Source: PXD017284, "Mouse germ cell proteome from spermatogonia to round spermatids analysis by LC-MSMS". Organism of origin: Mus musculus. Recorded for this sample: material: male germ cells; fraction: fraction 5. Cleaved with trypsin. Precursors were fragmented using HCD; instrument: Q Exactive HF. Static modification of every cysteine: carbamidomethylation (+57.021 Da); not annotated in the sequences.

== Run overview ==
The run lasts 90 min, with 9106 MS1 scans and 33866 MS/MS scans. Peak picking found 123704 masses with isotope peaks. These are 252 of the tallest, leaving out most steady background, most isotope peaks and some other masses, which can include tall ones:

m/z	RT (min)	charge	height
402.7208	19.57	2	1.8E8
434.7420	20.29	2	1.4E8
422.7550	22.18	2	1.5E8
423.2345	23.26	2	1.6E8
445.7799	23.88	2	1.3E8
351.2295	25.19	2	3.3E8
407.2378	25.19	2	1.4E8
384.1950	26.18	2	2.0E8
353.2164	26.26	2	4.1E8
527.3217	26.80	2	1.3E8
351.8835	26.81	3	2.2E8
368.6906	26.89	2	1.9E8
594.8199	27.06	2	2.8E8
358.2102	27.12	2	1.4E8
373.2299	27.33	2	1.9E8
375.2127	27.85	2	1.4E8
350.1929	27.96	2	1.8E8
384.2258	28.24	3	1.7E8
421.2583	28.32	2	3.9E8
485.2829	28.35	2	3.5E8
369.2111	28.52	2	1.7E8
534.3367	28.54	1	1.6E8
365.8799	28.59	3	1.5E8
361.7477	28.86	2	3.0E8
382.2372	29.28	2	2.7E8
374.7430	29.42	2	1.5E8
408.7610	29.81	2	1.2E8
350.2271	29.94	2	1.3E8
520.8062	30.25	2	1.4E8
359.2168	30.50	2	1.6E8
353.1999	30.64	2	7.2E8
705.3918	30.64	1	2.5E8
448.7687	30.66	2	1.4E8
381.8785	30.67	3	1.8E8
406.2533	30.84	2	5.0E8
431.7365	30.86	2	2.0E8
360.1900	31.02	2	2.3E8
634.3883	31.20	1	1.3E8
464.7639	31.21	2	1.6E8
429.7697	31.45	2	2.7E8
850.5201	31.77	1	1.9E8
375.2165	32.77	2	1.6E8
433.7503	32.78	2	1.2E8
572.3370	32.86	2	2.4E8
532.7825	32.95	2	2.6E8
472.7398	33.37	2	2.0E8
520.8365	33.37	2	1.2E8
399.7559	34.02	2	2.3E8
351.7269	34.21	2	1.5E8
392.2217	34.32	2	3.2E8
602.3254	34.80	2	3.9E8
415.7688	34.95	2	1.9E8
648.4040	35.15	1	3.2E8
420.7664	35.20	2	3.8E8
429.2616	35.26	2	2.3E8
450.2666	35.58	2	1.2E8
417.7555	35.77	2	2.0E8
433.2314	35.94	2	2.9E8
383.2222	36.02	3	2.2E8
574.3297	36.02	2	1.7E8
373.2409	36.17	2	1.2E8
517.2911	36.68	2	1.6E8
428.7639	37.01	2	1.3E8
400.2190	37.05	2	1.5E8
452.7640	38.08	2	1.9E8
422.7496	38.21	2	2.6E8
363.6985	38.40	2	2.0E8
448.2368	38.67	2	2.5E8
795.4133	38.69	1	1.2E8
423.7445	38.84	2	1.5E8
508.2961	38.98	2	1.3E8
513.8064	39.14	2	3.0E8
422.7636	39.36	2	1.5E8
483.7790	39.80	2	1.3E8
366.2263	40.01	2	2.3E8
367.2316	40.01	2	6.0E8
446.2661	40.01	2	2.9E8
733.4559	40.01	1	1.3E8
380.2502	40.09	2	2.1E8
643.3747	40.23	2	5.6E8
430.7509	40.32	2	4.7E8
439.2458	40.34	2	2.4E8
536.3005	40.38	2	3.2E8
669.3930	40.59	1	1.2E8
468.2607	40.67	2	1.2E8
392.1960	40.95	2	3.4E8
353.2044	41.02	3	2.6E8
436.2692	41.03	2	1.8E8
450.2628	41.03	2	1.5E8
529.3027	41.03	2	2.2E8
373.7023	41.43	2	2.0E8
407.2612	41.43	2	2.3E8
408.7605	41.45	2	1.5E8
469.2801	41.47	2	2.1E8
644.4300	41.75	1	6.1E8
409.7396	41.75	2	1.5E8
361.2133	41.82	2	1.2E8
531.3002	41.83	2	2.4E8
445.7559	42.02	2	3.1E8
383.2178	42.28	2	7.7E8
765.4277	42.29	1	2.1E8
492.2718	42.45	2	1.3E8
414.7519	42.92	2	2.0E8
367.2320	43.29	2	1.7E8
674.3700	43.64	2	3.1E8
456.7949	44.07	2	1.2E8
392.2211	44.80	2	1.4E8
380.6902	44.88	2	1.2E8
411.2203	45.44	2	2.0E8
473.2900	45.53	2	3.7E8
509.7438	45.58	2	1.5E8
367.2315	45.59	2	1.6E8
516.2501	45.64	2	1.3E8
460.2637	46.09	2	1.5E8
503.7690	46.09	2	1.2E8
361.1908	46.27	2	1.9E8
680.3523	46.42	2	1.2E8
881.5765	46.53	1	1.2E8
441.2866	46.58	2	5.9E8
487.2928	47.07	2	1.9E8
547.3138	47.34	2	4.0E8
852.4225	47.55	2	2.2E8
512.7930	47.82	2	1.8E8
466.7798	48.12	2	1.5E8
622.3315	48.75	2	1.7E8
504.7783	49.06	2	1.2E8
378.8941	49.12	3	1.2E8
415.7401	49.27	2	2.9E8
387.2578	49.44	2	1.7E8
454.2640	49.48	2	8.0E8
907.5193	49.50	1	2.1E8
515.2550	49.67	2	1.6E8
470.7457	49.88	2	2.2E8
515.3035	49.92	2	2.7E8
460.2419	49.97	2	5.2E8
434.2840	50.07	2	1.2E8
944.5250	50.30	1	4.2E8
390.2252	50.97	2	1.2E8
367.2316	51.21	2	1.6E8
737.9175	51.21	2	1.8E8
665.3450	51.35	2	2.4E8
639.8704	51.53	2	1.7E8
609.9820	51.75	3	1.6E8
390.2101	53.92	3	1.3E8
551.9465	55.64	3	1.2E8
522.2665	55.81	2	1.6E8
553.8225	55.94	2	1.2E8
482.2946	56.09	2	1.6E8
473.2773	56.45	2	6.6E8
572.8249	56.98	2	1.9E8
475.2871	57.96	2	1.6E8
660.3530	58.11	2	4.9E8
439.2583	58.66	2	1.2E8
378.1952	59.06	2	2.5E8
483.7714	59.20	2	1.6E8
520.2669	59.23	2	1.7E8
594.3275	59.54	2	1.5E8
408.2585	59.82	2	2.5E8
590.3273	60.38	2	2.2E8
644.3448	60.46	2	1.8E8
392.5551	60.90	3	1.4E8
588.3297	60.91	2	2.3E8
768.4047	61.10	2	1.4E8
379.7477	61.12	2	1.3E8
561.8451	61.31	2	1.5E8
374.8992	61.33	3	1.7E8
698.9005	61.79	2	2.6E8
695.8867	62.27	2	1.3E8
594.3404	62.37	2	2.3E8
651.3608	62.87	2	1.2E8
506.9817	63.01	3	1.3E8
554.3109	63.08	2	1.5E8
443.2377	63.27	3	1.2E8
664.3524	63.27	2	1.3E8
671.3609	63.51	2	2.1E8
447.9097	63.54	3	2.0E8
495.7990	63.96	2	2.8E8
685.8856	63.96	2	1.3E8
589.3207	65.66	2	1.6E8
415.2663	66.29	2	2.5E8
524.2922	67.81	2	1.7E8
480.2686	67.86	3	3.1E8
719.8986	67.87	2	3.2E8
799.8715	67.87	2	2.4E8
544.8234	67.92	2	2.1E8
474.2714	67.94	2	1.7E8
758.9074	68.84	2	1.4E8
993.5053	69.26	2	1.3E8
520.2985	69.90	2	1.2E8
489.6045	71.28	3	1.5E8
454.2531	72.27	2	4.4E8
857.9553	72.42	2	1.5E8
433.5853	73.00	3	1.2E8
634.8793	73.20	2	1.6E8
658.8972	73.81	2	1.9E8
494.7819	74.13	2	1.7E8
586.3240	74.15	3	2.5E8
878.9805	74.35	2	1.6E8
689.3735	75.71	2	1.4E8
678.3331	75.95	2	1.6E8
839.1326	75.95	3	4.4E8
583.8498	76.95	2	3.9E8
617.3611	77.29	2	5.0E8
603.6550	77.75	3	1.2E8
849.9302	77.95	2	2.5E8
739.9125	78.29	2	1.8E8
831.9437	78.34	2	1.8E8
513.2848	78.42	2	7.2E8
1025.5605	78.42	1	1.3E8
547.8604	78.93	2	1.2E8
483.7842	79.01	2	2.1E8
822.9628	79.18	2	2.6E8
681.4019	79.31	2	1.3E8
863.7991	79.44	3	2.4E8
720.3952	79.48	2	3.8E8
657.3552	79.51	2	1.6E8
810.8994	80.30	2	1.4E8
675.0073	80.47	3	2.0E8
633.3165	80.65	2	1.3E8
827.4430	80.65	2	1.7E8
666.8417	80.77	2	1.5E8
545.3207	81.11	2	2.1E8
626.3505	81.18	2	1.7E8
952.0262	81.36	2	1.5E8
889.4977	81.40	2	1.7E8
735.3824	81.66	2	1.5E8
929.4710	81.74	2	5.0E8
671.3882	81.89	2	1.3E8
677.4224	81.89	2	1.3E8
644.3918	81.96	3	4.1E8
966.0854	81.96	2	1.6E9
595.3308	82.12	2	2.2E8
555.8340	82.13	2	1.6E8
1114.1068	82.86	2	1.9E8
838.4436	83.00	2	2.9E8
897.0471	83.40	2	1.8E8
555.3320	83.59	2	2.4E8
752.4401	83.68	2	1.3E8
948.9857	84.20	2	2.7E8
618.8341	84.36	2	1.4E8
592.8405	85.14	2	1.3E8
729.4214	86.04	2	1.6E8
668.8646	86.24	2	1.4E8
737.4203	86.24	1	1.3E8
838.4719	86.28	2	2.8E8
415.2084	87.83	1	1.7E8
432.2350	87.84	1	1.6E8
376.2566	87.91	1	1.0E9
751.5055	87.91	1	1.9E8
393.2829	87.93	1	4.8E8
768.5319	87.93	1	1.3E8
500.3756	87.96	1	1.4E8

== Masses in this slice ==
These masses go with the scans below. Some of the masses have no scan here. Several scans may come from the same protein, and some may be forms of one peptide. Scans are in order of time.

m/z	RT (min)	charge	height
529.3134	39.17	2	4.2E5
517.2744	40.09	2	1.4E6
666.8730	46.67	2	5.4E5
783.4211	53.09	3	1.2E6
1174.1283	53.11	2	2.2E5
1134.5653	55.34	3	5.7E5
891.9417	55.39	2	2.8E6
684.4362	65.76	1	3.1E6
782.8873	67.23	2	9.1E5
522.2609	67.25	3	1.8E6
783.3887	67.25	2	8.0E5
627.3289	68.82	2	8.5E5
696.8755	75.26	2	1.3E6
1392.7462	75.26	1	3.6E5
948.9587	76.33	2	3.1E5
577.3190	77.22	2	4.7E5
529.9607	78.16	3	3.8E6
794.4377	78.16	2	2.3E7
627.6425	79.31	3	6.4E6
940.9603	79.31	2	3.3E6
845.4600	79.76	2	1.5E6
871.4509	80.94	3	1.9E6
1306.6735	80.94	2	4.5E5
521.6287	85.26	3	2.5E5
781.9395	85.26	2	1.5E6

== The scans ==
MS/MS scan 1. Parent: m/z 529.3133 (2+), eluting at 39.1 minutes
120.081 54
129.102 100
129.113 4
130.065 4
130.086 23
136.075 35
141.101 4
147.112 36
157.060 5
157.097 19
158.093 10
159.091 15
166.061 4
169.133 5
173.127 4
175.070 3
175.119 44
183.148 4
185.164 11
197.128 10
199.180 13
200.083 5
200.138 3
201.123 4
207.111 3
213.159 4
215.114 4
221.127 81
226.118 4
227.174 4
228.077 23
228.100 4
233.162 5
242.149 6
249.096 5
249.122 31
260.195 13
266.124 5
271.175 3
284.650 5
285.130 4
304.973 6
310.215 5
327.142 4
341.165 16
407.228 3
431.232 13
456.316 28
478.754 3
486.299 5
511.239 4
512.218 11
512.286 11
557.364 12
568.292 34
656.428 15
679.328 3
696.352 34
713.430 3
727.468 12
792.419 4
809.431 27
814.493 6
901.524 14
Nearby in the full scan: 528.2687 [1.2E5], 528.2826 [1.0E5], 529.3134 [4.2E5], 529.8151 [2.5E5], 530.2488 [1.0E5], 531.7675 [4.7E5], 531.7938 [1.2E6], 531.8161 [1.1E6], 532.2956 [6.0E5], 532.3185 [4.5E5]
Match: GVSSAVTPVLK
Confidence: confident
Source protein: Nucleolar pre-ribosomal-associated protein 1 (Urb1, Q571H0)
Fragment annotation: 147.11 is y1; 260.20 is y2; 456.32 is y4; 557.36 is y5; 656.43 is y6; 727.47 is y7; 814.49 is y8; 901.52 is y9; 157.10 is b2; 130.09 is y1-NH3; 226.12 is b3-H2O; 129.10 is a2

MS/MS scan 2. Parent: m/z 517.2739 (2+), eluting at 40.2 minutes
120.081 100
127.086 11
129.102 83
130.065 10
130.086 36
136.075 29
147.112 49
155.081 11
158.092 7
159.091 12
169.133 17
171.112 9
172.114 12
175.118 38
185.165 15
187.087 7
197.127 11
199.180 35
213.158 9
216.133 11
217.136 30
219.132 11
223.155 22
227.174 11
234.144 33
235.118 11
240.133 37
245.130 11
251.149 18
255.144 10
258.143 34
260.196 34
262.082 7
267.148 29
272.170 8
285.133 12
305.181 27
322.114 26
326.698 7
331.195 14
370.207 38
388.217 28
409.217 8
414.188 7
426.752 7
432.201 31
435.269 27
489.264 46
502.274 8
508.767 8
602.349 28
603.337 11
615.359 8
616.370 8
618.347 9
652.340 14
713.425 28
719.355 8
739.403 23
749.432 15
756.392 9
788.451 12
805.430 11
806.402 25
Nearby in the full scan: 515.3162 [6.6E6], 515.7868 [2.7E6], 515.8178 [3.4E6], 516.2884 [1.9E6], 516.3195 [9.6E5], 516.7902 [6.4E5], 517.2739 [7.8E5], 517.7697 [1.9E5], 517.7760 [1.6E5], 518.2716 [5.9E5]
Match: FFHITGPSK
Confidence: confident
Source protein: Nucleolar pre-ribosomal-associated protein 1 (Urb1, Q571H0)
Fragment annotation: 147.11 is y1; 234.14 is y2; 331.20 is y3; 388.22 is y4; 489.26 is y5; 602.35 is y6; 739.40 is y7; 370.21 is y7++; 432.20 is b3; 129.10 is y1-H2O; 130.09 is y1-NH3; 216.13 is y2-H2O; 414.19 is b3-H2O; 267.15 is a2; 409.22 is HITG internal; 120.08 is imm F

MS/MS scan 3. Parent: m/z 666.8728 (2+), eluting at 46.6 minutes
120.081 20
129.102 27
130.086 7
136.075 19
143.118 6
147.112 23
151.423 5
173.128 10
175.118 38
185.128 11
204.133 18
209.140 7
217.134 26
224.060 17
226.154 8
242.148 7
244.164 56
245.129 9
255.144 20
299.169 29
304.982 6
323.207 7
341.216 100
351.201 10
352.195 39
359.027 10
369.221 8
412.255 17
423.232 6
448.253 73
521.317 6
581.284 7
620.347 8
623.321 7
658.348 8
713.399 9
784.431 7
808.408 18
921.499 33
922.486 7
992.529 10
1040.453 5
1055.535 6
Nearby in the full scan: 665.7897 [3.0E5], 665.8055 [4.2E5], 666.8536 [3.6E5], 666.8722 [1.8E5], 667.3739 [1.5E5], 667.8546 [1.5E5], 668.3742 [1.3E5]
Match: LANLHAMGIAPPK
Confidence: confident
Source protein: U4/U6 small nuclear ribonucleoprotein Prp3 (Prpf3, Q922U1)
Fragment annotation: 147.11 is y1; 244.16 is y2; 341.22 is y3; 713.40 is y7; 784.43 is y8; 185.13 is b2; 299.17 is b3; 412.26 is b4; 620.35 is b6; 808.41 is b8; 921.50 is b9; 992.53 is b10; 129.10 is y1-H2O; 130.09 is y1-NH3; 226.15 is y2-H2O; 323.21 is y3-H2O; 242.15 is GIA internal

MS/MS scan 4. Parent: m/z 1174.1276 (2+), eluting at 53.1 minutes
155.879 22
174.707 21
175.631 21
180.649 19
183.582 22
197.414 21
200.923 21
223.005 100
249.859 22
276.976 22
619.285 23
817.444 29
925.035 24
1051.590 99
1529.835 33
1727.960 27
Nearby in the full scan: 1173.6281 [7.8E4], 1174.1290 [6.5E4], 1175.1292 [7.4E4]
Match: APANHQVVYTTLPAPTTQAPLR picked at isotope +1
Confidence: tentative
Source protein: Activating transcription factor 7-interacting protein 1 (Atf7ip, Q7TT18), if the peptide is right
Fragment annotation: 1051.59 is y10; 1529.84 is y14; 1727.96 is y16; 619.29 is b6; 817.44 is b8

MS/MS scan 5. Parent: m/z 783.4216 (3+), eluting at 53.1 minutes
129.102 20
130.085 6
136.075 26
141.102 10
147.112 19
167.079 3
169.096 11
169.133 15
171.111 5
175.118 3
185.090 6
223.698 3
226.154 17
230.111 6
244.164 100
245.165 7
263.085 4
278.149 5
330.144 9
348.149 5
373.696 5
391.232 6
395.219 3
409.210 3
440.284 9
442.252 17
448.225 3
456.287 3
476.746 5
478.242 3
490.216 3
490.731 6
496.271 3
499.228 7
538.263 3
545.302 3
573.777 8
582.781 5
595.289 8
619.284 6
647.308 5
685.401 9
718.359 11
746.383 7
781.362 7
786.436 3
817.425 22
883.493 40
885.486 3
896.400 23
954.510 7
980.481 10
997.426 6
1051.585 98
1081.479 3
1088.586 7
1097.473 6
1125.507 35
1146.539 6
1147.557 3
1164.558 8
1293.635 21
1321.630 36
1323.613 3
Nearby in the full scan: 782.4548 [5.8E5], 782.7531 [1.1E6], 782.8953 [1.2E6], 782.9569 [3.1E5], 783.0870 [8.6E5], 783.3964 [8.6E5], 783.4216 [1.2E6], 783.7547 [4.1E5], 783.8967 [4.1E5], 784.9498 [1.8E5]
Match: APANHQVVYTTLPAPTTQAPLR picked at isotope +2
Confidence: confident
Source protein: Activating transcription factor 7-interacting protein 1 (Atf7ip, Q7TT18)
Fragment annotation: 175.12 is y1; 456.29 is y4; 685.40 is y6; 786.44 is y7; 883.49 is y8; 442.25 is y8++; 1051.59 is y10; 169.10 is b2; 619.28 is b6; 718.36 is b7; 817.43 is b8; 409.21 is b8++; 980.48 is b9; 1164.56 is b11-H2O; 582.78 is b11-H2O++; 141.10 is a2; 136.08 is imm Y

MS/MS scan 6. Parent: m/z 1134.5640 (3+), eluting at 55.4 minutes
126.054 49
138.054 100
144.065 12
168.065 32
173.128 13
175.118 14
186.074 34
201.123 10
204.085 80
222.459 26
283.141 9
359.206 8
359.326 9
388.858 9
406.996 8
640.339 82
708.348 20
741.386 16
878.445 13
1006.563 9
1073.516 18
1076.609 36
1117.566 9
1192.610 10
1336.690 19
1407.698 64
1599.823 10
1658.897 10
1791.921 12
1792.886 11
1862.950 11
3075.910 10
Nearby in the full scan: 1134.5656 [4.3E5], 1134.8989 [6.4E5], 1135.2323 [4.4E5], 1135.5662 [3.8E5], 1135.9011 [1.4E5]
Match: no peptide assigned

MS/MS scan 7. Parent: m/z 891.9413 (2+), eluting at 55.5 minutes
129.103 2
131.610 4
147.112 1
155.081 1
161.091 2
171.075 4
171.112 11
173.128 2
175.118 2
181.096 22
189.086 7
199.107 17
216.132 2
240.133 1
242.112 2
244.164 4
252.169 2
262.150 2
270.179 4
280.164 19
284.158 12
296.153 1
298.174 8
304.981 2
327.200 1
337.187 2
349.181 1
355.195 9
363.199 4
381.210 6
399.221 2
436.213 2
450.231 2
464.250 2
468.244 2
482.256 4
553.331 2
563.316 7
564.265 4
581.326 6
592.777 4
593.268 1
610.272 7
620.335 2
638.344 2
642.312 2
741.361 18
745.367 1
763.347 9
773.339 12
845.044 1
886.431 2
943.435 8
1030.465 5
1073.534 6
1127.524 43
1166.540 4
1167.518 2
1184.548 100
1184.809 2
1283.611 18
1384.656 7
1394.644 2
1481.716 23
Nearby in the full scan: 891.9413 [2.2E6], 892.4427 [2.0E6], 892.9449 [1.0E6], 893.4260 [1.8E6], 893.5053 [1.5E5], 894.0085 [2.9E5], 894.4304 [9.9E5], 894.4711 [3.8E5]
Match: TSLPTVGPSGLYSSSSSR
Confidence: confident
Source protein: Activating transcription factor 7-interacting protein 1 (Atf7ip, Q7TT18)
Fragment annotation: 175.12 is y1; 262.15 is y2; 349.18 is y3; 436.21 is y4; 610.27 is y6; 773.34 is y7; 943.44 is y9; 1030.47 is y10; 1127.52 is y11; 564.27 is y11++; 1184.55 is y12; 592.78 is y12++; 1283.61 is y13; 642.31 is y13++; 1384.66 is y14; 1481.72 is y15; 741.36 is y15++; 189.09 is b2; 399.22 is b4; 1166.54 is y12-H2O; 1167.52 is y12-NH3; 171.08 is b2-H2O; 284.16 is b3-H2O; 381.21 is b4-H2O; 482.26 is b5-H2O; 581.33 is b6-H2O; 638.34 is b7-H2O; 161.09 is a2; 155.08 is GP internal; 171.11 is GL internal; 181.10 is PT-H2O internal; 199.11 is PT internal; 242.11 is GPS internal; 280.16 is SLP-H2O internal; 298.17 is SLP internal; 355.20 is PTVG internal

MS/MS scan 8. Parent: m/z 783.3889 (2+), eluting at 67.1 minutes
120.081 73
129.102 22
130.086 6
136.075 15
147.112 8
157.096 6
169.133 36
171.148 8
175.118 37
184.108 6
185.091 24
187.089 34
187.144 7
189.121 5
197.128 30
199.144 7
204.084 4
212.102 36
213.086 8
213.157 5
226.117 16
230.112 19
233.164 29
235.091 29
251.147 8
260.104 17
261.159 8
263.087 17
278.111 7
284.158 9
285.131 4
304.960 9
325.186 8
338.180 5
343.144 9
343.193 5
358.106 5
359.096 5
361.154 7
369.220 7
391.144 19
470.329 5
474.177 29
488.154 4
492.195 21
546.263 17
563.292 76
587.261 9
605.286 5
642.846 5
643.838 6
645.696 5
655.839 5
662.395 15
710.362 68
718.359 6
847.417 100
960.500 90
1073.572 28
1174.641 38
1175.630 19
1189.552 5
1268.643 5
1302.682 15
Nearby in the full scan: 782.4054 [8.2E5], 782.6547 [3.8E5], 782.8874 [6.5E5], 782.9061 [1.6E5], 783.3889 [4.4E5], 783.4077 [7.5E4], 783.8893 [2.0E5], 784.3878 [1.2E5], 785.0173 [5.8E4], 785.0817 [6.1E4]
Match: MMQTILHFPQYR picked at isotope +1
Confidence: confident
Source protein: Nucleolar pre-ribosomal-associated protein 1 (Urb1, Q571H0)
Fragment annotation: 175.12 is y1; 338.18 is y2; 563.29 is y4; 710.36 is y5; 847.42 is y6; 960.50 is y7; 1073.57 is y8; 1174.64 is y9; 1302.68 is y10; 263.09 is b2; 391.14 is b3; 492.20 is b4; 718.36 is b6; 546.26 is y4-NH3; 642.85 is y10-H2O++; 474.18 is b4-H2O; 587.26 is b5-H2O; 235.09 is a2; 212.10 is QT-H2O internal; 226.12 is PQ internal; 230.11 is QT internal; 251.15 is LH internal; 260.10 is MQ internal; 285.13 is HF internal; 343.14 is MQT-H2O internal; 361.15 is MQT internal; 120.08 is imm F; 136.08 is imm Y

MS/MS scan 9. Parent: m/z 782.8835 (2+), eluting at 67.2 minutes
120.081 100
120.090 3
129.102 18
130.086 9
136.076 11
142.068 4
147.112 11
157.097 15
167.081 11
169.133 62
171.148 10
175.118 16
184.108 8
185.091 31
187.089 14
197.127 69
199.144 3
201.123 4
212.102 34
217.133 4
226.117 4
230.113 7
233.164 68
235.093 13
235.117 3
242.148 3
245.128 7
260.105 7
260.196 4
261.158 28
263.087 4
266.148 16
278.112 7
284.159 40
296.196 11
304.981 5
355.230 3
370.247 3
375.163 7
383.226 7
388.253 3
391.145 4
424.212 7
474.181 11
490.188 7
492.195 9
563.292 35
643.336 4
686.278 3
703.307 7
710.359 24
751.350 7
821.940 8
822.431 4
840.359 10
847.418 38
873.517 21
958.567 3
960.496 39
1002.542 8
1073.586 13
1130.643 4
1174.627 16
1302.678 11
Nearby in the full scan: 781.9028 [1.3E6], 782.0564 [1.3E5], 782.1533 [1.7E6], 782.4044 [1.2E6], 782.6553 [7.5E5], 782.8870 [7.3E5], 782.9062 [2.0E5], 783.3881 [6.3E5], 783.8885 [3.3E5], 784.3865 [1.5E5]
Match: MMQTILHFPQYR
Confidence: confident
Source protein: Nucleolar pre-ribosomal-associated protein 1 (Urb1, Q571H0)
Fragment annotation: 175.12 is y1; 563.29 is y4; 710.36 is y5; 847.42 is y6; 424.21 is y6++; 960.50 is y7; 1073.59 is y8; 1174.63 is y9; 263.09 is b2; 391.15 is b3; 492.20 is b4; 643.34 is y10-NH3++; 474.18 is b4-H2O; 235.09 is a2; 120.08 is imm F; 136.08 is imm Y

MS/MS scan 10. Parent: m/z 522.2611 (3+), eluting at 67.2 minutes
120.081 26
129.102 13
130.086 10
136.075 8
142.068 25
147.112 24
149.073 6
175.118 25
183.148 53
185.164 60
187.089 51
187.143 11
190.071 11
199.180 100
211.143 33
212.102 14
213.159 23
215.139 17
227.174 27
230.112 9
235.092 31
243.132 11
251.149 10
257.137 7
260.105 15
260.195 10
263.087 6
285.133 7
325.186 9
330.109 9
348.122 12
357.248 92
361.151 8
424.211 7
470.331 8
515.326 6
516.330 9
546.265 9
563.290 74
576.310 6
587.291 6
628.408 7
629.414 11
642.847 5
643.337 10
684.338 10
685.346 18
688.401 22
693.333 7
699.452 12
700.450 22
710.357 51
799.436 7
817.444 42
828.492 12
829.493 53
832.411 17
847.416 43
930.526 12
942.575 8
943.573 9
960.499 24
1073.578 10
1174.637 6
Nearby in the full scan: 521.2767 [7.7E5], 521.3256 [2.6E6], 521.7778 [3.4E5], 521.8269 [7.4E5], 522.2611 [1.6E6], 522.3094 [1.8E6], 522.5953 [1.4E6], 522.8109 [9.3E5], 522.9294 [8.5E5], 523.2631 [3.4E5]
Same neutral mass as scan 9, in a different charge state and at about the same time. Shared peaks include scan 9's y1, y4, y5, y6, y6++, y7, y8 and y9.
Match: MMQTILHFPQYR
Confidence: confident
Source protein: Nucleolar pre-ribosomal-associated protein 1 (Urb1, Q571H0)
Fragment annotation: 175.12 is y1; 563.29 is y4; 710.36 is y5; 847.42 is y6; 424.21 is y6++; 960.50 is y7; 1073.58 is y8; 1174.64 is y9; 263.09 is b2; 546.27 is y4-NH3; 693.33 is y5-NH3; 642.85 is y10-H2O++; 643.34 is y10-NH3++; 235.09 is a2; 361.15 is MQT internal; 120.08 is imm F; 136.08 is imm Y

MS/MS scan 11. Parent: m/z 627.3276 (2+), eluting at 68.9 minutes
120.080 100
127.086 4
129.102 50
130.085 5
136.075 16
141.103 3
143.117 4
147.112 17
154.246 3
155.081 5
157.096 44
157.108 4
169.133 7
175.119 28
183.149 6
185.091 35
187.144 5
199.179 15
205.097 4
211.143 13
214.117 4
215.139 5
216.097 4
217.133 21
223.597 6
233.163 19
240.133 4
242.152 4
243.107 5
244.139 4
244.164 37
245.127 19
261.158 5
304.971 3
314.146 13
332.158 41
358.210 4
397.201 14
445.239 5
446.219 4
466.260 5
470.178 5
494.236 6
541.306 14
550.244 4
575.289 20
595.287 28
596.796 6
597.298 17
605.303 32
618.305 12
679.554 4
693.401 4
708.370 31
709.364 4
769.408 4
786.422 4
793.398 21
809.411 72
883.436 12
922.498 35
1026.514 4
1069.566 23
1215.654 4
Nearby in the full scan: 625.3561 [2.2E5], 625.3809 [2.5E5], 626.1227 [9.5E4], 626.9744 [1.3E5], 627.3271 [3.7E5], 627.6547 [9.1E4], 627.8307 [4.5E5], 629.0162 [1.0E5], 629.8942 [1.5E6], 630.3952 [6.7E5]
Match: SPFLTITSMTR
Confidence: confident
Source protein: Dolichyl-diphosphooligosaccharide--protein glycosyltransferase subunit 1 (Rpn1, Q91YQ5)
Fragment annotation: 175.12 is y1; 494.24 is y4; 595.29 is y5; 708.37 is y6; 809.41 is y7; 922.50 is y8; 1069.57 is y9; 185.09 is b2; 332.16 is b3; 445.24 is b4; 157.11 is y1-H2O; 314.15 is b3-H2O; 157.10 is a2; 187.14 is LT-CO internal; 215.14 is LT internal; 217.13 is PF-CO internal; 233.16 is FL-CO internal; 245.13 is PF internal; 261.16 is FL internal; 358.21 is PFL internal; 120.08 is imm F

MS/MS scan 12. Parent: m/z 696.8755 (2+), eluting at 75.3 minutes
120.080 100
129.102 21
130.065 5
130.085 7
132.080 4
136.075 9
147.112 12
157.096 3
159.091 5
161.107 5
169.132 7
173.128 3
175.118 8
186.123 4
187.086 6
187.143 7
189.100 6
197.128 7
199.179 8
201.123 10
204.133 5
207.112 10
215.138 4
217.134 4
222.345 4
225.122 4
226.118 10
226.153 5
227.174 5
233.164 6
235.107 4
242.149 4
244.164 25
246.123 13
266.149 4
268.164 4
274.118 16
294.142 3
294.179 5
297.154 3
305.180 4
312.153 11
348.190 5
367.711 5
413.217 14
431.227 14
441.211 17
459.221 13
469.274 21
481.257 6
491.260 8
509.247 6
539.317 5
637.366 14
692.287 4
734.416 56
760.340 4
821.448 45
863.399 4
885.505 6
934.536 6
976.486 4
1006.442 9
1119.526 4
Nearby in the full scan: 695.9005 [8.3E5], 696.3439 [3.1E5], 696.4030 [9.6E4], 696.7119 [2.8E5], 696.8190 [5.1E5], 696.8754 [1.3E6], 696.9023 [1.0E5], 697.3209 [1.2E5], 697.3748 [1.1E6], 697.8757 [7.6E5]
Match: [-17.0265]-QLSFISPPAPQPK
Confidence: confident
Source protein: U4/U6 small nuclear ribonucleoprotein Prp3 (Prpf3, Q922U1)
Fragment annotation: 147.11 is y1; 244.16 is y2; 469.27 is y4; 637.37 is y6; 734.42 is y7; 367.71 is y7++; 821.45 is y8; 934.54 is y9; 225.12 is b2; 312.15 is b3; 459.22 is b4; 129.10 is y1-H2O; 130.09 is y1-NH3; 226.15 is y2-H2O; 207.11 is b2-H2O; 294.14 is b3-H2O; 441.21 is b4-H2O; 197.13 is a2; 431.23 is a4; 173.13 is LS-CO internal; 201.12 is LS internal; 226.12 is PQ internal; 235.11 is SF internal; 266.15 is PPA internal; 297.15 is APQ internal; 348.19 is LSF internal; 491.26 is PPAPQ internal; 120.08 is imm F

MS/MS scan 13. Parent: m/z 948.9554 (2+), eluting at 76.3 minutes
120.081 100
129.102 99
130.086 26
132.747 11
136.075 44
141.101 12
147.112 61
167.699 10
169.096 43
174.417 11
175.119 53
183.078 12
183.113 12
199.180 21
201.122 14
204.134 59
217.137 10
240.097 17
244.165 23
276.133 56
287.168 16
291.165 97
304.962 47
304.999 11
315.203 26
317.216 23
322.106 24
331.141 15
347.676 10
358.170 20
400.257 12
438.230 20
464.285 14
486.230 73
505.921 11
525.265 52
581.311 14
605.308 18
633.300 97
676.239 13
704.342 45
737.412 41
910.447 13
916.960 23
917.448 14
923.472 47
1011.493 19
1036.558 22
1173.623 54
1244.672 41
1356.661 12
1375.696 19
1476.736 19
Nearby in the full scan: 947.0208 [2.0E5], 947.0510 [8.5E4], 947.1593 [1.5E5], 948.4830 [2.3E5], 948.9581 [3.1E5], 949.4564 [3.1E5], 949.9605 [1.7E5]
Match: SSM[+15.9949]VTMAHLADVLSFSGK
Confidence: confident
Source protein: Protein misato homolog 1 (Msto1, Q2YDW2)
Fragment annotation: 147.11 is y1; 204.13 is y2; 291.17 is y3; 438.23 is y4; 525.27 is y5; 737.41 is y7; 923.47 is y9; 1036.56 is y10; 1173.62 is y11; 1244.67 is y12; 1375.70 is y13; 1476.74 is y14; 322.11 is b3; 129.10 is y1-H2O; 130.09 is y1-NH3; 916.96 is precursor-CH4SO++; 183.11 is VT-H2O internal; 201.12 is VT internal; 120.08 is imm F

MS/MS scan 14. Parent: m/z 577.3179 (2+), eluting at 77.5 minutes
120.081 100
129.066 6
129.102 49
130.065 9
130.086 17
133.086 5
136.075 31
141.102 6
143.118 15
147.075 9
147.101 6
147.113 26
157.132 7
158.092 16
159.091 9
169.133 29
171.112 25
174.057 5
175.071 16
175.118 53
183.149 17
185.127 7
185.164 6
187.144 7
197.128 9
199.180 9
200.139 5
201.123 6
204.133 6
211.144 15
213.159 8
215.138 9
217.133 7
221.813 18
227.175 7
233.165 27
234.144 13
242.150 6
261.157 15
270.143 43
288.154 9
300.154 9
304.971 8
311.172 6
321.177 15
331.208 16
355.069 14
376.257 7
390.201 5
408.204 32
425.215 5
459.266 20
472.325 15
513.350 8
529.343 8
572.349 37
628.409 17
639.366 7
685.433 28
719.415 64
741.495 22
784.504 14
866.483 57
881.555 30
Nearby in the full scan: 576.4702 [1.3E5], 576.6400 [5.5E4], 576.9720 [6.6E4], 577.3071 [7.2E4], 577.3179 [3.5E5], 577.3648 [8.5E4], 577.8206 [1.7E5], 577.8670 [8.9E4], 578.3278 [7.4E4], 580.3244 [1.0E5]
Match: SSLFFLQGVR
Confidence: confident
Source protein: Lysosome-associated membrane glycoprotein 1 (Lamp1, P11438)
Fragment annotation: 175.12 is y1; 331.21 is y3; 459.27 is y4; 572.35 is y5; 719.42 is y6; 866.48 is y7; 175.07 is b2; 288.15 is b3; 158.09 is y1-NH3; 270.14 is b3-H2O; 147.08 is a2; 120.08 is imm F

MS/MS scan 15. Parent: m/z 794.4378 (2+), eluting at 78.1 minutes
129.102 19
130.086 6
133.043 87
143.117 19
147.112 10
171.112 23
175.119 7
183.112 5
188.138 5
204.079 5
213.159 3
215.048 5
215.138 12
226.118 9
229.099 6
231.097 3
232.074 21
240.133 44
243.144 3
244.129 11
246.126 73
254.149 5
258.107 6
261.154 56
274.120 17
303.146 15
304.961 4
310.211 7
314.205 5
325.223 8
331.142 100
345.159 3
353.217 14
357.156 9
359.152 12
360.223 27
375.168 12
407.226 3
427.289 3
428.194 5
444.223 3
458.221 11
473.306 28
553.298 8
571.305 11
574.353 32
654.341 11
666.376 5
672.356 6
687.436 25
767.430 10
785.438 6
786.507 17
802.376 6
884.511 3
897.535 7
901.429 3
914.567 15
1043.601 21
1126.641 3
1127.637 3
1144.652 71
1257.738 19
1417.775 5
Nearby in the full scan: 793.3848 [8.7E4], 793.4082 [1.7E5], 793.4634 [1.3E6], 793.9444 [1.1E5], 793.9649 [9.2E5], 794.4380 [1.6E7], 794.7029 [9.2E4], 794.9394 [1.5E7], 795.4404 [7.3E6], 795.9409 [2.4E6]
Match: VACITEQVLTLVNK
Confidence: confident
Source protein: Dolichyl-diphosphooligosaccharide--protein glycosyltransferase subunit 1 (Rpn1, Q91YQ5)
Fragment annotation: 147.11 is y1; 261.15 is y2; 360.22 is y3; 473.31 is y4; 574.35 is y5; 687.44 is y6; 786.51 is y7; 914.57 is y8; 1043.60 is y9; 1144.65 is y10; 1257.74 is y11; 1417.78 is y12; 171.11 is b2; 331.14 is b3; 444.22 is b4; 802.38 is b7; 129.10 is y1-H2O; 130.09 is y1-NH3; 243.14 is y2-H2O; 244.13 is y2-NH3; 897.54 is y8-NH3; 1126.64 is y10-H2O; 143.12 is a2; 303.15 is a3; 785.44 is precursor-H2O++; 204.08 is AC-CO internal; 213.16 is VL internal; 215.14 is IT internal; 231.10 is TE internal; 232.07 is AC internal; 246.13 is CI-CO internal; 258.11 is EQ internal; 274.12 is CI internal; 314.21 is VLT internal; 345.16 is ACI internal; 357.16 is CIT-H2O internal; 359.15 is TEQ internal; 375.17 is CIT internal; 427.29 is VLTL internal; 458.22 is TEQV internal; 133.04 is imm C(cam); 1127.64 is y10-H2O isotope

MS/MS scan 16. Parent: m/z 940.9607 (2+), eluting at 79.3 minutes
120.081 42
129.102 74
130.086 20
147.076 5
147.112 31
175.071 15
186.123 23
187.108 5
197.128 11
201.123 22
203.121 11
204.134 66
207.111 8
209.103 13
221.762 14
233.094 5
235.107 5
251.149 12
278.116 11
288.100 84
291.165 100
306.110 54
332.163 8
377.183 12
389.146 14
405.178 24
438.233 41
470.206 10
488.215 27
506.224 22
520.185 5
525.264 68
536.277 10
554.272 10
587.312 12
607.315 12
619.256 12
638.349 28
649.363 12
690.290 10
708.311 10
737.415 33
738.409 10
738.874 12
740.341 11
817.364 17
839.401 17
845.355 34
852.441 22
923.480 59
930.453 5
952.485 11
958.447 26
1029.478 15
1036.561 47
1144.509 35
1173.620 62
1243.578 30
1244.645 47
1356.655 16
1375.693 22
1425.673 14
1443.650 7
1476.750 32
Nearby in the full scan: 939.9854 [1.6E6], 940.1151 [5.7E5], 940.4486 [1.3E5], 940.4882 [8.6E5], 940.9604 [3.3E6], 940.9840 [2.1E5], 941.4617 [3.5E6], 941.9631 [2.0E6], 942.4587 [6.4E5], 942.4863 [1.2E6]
Against scan 13, the neutral mass is about 15.99 Da lighter. Recurring here: that scan's y5, y7, y9, y10, y11, y12, y13 and y14. Shifted by that mass: scan 13's b3 to 306.11.
Match: SSMVTMAHLADVLSFSGK
Confidence: confident
Source protein: Protein misato homolog 1 (Msto1, Q2YDW2)
Fragment annotation: 147.11 is y1; 204.13 is y2; 291.17 is y3; 438.23 is y4; 525.26 is y5; 638.35 is y6; 737.42 is y7; 852.44 is y8; 923.48 is y9; 1036.56 is y10; 1173.62 is y11; 587.31 is y11++; 1244.65 is y12; 1375.69 is y13; 1476.75 is y14; 738.87 is y14++; 175.07 is b2; 306.11 is b3; 405.18 is b4; 506.22 is b5; 708.31 is b7; 845.36 is b8; 958.45 is b9; 1029.48 is b10; 1144.51 is b11; 1243.58 is b12; 1356.66 is b13; 839.40 is b16++; 129.10 is y1-H2O; 130.09 is y1-NH3; 186.12 is y2-H2O; 187.11 is y2-NH3; 288.10 is b3-H2O; 488.22 is b5-H2O; 619.26 is b6-H2O; 690.29 is b7-H2O; 1425.67 is b14-H2O; 147.08 is a2; 278.12 is a3; 377.18 is a4; 817.36 is a8; 930.45 is a9; 201.12 is VT internal; 207.11 is SF-CO internal; 209.10 is AH internal; 233.09 is TM internal; 235.11 is SF internal; 251.15 is HL internal; 332.16 is MVT internal; 120.08 is imm F

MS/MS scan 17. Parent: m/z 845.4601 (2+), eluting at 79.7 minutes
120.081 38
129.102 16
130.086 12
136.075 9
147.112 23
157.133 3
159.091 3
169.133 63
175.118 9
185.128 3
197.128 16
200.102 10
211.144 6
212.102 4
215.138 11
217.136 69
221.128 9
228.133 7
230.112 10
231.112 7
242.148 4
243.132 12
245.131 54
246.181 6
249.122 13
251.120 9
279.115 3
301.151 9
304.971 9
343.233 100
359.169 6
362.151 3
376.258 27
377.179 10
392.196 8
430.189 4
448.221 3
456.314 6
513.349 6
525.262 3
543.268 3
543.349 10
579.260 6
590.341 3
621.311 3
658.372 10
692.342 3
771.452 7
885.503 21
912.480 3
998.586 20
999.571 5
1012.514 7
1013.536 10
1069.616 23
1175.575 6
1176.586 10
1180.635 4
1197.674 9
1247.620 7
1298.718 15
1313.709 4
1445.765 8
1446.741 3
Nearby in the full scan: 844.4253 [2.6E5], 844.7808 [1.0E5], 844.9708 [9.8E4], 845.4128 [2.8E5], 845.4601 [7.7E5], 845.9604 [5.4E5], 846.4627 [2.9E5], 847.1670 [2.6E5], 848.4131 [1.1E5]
Match: IMFTQALNLDSIPVK
Confidence: confident
Source protein: Nucleolar pre-ribosomal-associated protein 1 (Urb1, Q571H0)
Fragment annotation: 147.11 is y1; 246.18 is y2; 343.23 is y3; 456.31 is y4; 543.35 is y5; 658.37 is y6; 771.45 is y7; 885.50 is y8; 998.59 is y9; 1069.62 is y10; 1197.67 is y11; 1298.72 is y12; 245.13 is b2; 392.20 is b3; 621.31 is b5; 692.34 is b6; 129.10 is y1-H2O; 130.09 is y1-NH3; 1180.64 is y11-NH3; 590.34 is y11-H2O++; 217.14 is a2; 157.13 is AL-CO internal; 169.13 is PV-CO internal; 185.13 is AL internal; 197.13 is PV internal; 200.10 is QA internal; 211.14 is IP internal; 212.10 is TQ-H2O internal; 221.13 is FT-CO internal; 228.13 is LN internal; 230.11 is TQ internal; 231.11 is FT-H2O internal; 249.12 is FT internal; 251.12 is MF-CO internal; 279.12 is MF internal; 301.15 is TQA internal; 359.17 is FTQ-H2O internal; 377.18 is FTQ internal; 430.19 is NLDS internal; 120.08 is imm F

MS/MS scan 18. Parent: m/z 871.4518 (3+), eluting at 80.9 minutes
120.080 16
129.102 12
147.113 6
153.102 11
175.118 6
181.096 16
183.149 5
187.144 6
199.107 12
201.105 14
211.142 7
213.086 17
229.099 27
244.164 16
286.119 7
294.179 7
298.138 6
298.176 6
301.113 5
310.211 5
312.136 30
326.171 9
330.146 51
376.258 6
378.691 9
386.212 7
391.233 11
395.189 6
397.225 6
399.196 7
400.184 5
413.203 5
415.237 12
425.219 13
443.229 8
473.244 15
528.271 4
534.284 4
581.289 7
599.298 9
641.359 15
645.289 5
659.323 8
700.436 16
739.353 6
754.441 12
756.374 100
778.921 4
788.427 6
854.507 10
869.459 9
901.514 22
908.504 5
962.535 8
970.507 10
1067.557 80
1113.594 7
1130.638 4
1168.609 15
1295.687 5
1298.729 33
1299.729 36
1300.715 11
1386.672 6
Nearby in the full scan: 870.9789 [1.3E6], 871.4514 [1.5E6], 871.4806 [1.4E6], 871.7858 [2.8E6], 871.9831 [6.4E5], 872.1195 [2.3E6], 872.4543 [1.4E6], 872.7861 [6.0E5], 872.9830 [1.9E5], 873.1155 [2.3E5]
Match: IKDNAVLFPDISMTPTIPWSPNR
Confidence: confident
Source protein: Probable helicase with zinc finger domain (Helz, Q6DFV5)
Fragment annotation: 175.12 is y1; 386.21 is y3; 473.24 is y4; 659.32 is y5; 756.37 is y6; 378.69 is y6++; 869.46 is y7; 970.51 is y8; 1067.56 is y9; 534.28 is y9++; 1168.61 is y10; 1386.67 is y12; 641.36 is b6; 754.44 is b7; 901.51 is b8; 1113.59 is b10; 739.35 is y6-NH3; 1295.69 is b12-H2O; 181.10 is TP-H2O internal; 183.15 is IP-CO internal; 199.11 is TP internal; 211.14 is IP internal; 213.09 is PD internal; 301.11 is DNA internal; 312.14 is MTP-H2O internal; 326.17 is PDI internal; 330.15 is MTP internal; 397.23 is IPW internal; 400.18 is DNAV internal; 413.20 is PDIS internal; 645.29 is PDISMT internal; 120.08 is imm F

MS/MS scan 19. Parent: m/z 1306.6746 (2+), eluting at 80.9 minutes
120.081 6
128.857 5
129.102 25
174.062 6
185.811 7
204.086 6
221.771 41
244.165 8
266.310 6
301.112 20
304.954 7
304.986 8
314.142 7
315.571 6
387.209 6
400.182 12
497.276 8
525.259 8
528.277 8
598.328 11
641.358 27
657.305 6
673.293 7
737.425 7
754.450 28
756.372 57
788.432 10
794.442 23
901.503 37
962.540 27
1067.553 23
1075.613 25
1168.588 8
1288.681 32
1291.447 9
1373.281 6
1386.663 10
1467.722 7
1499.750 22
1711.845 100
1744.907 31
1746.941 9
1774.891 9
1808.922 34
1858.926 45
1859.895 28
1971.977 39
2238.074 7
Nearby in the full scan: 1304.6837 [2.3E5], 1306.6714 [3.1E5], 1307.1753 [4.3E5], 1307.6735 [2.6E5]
The same neutral mass as scan 18, at another charge and at about the same time. Shared peaks include scan 18's b6, b7, b8, y6, y9, y10 and y12.
Match: IKDNAVLFPDISMTPTIPWSPNR
Confidence: fairly confident
Source protein: Probable helicase with zinc finger domain (Helz, Q6DFV5)
Fragment annotation: 756.37 is y6; 1067.55 is y9; 1168.59 is y10; 1386.66 is y12; 1499.75 is y13; 1711.85 is y15; 1858.93 is y16; 1971.98 is y17; 641.36 is b6; 754.45 is b7; 901.50 is b8; 2238.07 is y20-H2O; 525.26 is b5-NH3; 737.43 is b7-NH3; 301.11 is DNA internal; 400.18 is DNAV internal; 120.08 is imm F

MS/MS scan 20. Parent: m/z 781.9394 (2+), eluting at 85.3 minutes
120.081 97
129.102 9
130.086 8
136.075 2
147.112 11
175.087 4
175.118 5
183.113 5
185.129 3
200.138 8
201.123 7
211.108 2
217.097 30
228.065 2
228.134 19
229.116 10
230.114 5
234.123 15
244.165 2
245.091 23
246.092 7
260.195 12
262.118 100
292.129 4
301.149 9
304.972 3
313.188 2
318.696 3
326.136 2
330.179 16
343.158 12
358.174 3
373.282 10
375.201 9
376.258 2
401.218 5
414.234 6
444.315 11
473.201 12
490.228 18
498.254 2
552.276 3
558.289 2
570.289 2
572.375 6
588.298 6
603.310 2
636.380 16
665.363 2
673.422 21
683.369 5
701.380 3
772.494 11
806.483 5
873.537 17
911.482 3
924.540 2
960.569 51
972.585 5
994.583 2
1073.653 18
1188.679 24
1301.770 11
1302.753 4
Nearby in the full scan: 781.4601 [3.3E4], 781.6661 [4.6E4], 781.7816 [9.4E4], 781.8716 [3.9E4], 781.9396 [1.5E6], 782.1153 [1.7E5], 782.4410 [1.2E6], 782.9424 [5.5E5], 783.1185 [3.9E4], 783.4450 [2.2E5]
Match: FNLDLSTVTQALLK
Confidence: confident
Source protein: Telomeric repeat-binding factor 2-interacting protein 1 (Terf2ip, Q91VL8)
Fragment annotation: 147.11 is y1; 260.20 is y2; 373.28 is y3; 444.32 is y4; 572.38 is y5; 673.42 is y6; 772.49 is y7; 873.54 is y8; 960.57 is y9; 1073.65 is y10; 1188.68 is y11; 1301.77 is y12; 262.12 is b2; 375.20 is b3; 490.23 is b4; 603.31 is b5; 129.10 is y1-H2O; 130.09 is y1-NH3; 245.09 is b2-NH3; 358.17 is b3-NH3; 473.20 is b4-NH3; 234.12 is a2; 183.11 is LS-H2O internal; 185.13 is AL internal; 200.14 is NL-CO internal; 201.12 is LS internal; 228.13 is NL internal; 229.12 is LD internal; 230.11 is TQ internal; 301.15 is TQA internal; 313.19 is QAL internal; 343.16 is NLD internal; 414.23 is TQAL internal; 120.08 is imm F

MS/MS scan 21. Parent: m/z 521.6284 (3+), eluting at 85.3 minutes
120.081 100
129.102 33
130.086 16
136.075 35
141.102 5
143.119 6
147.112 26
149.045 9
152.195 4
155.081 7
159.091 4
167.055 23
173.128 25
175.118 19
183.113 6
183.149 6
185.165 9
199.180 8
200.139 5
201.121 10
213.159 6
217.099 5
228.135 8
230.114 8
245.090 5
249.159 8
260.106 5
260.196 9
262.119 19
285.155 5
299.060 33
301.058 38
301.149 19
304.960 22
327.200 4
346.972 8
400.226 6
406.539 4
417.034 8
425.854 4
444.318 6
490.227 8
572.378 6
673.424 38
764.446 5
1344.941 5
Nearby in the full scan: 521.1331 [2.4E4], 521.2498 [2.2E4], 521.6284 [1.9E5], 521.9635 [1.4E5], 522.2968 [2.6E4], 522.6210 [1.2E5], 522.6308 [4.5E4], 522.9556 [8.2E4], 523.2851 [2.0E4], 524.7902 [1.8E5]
Same neutral mass as scan 20, in a different charge state and at about the same time. The peaks in common include that scan's b2, b4, y1, y2, y4, y5 and y6.
Match: FNLDLSTVTQALLK
Confidence: confident
Source protein: Telomeric repeat-binding factor 2-interacting protein 1 (Terf2ip, Q91VL8)
Fragment annotation: 147.11 is y1; 260.20 is y2; 444.32 is y4; 572.38 is y5; 673.42 is y6; 262.12 is b2; 490.23 is b4; 129.10 is y1-H2O; 130.09 is y1-NH3; 245.09 is b2-NH3; 301.15 is TQA internal; 120.08 is imm F

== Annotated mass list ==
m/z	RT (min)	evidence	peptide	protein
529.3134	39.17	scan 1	GVSSAVTPVLK	Urb1
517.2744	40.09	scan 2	FFHITGPSK	Urb1
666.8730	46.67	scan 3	LANLHAMGIAPPK	Prpf3
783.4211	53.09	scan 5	APANHQVVYTTLPAPTTQAPLR picked at isotope +2	Atf7ip
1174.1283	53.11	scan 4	APANHQVVYTTLPAPTTQAPLR picked at isotope +1 (uncertain)	Atf7ip, if the peptide is right
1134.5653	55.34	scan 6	not assigned	-
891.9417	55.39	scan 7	TSLPTVGPSGLYSSSSSR	Atf7ip
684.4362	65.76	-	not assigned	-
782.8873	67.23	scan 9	MMQTILHFPQYR	Urb1
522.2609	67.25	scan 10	MMQTILHFPQYR	Urb1
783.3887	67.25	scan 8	MMQTILHFPQYR picked at isotope +1	Urb1
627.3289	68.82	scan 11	SPFLTITSMTR	Rpn1
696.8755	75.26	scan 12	[-17.0265]-QLSFISPPAPQPK	Prpf3
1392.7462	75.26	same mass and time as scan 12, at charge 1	[-17.0265]-QLSFISPPAPQPK	Prpf3
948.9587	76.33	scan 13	SSM[+15.9949]VTMAHLADVLSFSGK	Msto1
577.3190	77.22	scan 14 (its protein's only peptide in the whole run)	SSLFFLQGVR	Lamp1 (rests on one peptide)
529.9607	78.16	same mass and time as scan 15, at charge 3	VACITEQVLTLVNK	Rpn1
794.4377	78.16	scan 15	VACITEQVLTLVNK	Rpn1
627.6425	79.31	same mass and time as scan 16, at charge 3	SSMVTMAHLADVLSFSGK	Msto1
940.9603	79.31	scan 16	SSMVTMAHLADVLSFSGK	Msto1
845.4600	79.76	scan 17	IMFTQALNLDSIPVK	Urb1
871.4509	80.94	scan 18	IKDNAVLFPDISMTPTIPWSPNR	Helz
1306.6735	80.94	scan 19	IKDNAVLFPDISMTPTIPWSPNR	Helz
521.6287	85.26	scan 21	FNLDLSTVTQALLK	Terf2ip
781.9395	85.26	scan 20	FNLDLSTVTQALLK	Terf2ip

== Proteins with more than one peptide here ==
- Scans 1, 2, 8, 9, 10 and 17: 4 peptides of Nucleolar pre-ribosomal-associated protein 1 (Urb1, Q571H0). These scans cover residues 438-452, 1287-1297, 1307-1315 and 1599-1610 of its 2274 residues.
- Scans 3 and 12: 2 peptides of U4/U6 small nuclear ribonucleoprotein Prp3 (Prpf3, Q922U1). These scans cover residues 159-171 and 232-244 of its 683 residues.
- Scans 5 and 7: 2 peptides of Activating transcription factor 7-interacting protein 1 (Atf7ip, Q7TT18). These scans cover residues 921-938 and 1092-1113 of its 1306 residues. Scan 4 may belong here too.
- Scans 11 and 15: 2 peptides of Dolichyl-diphosphooligosaccharide--protein glycosyltransferase subunit 1 (Rpn1, Q91YQ5). These scans cover residues 223-233 and 476-489 of its 608 residues.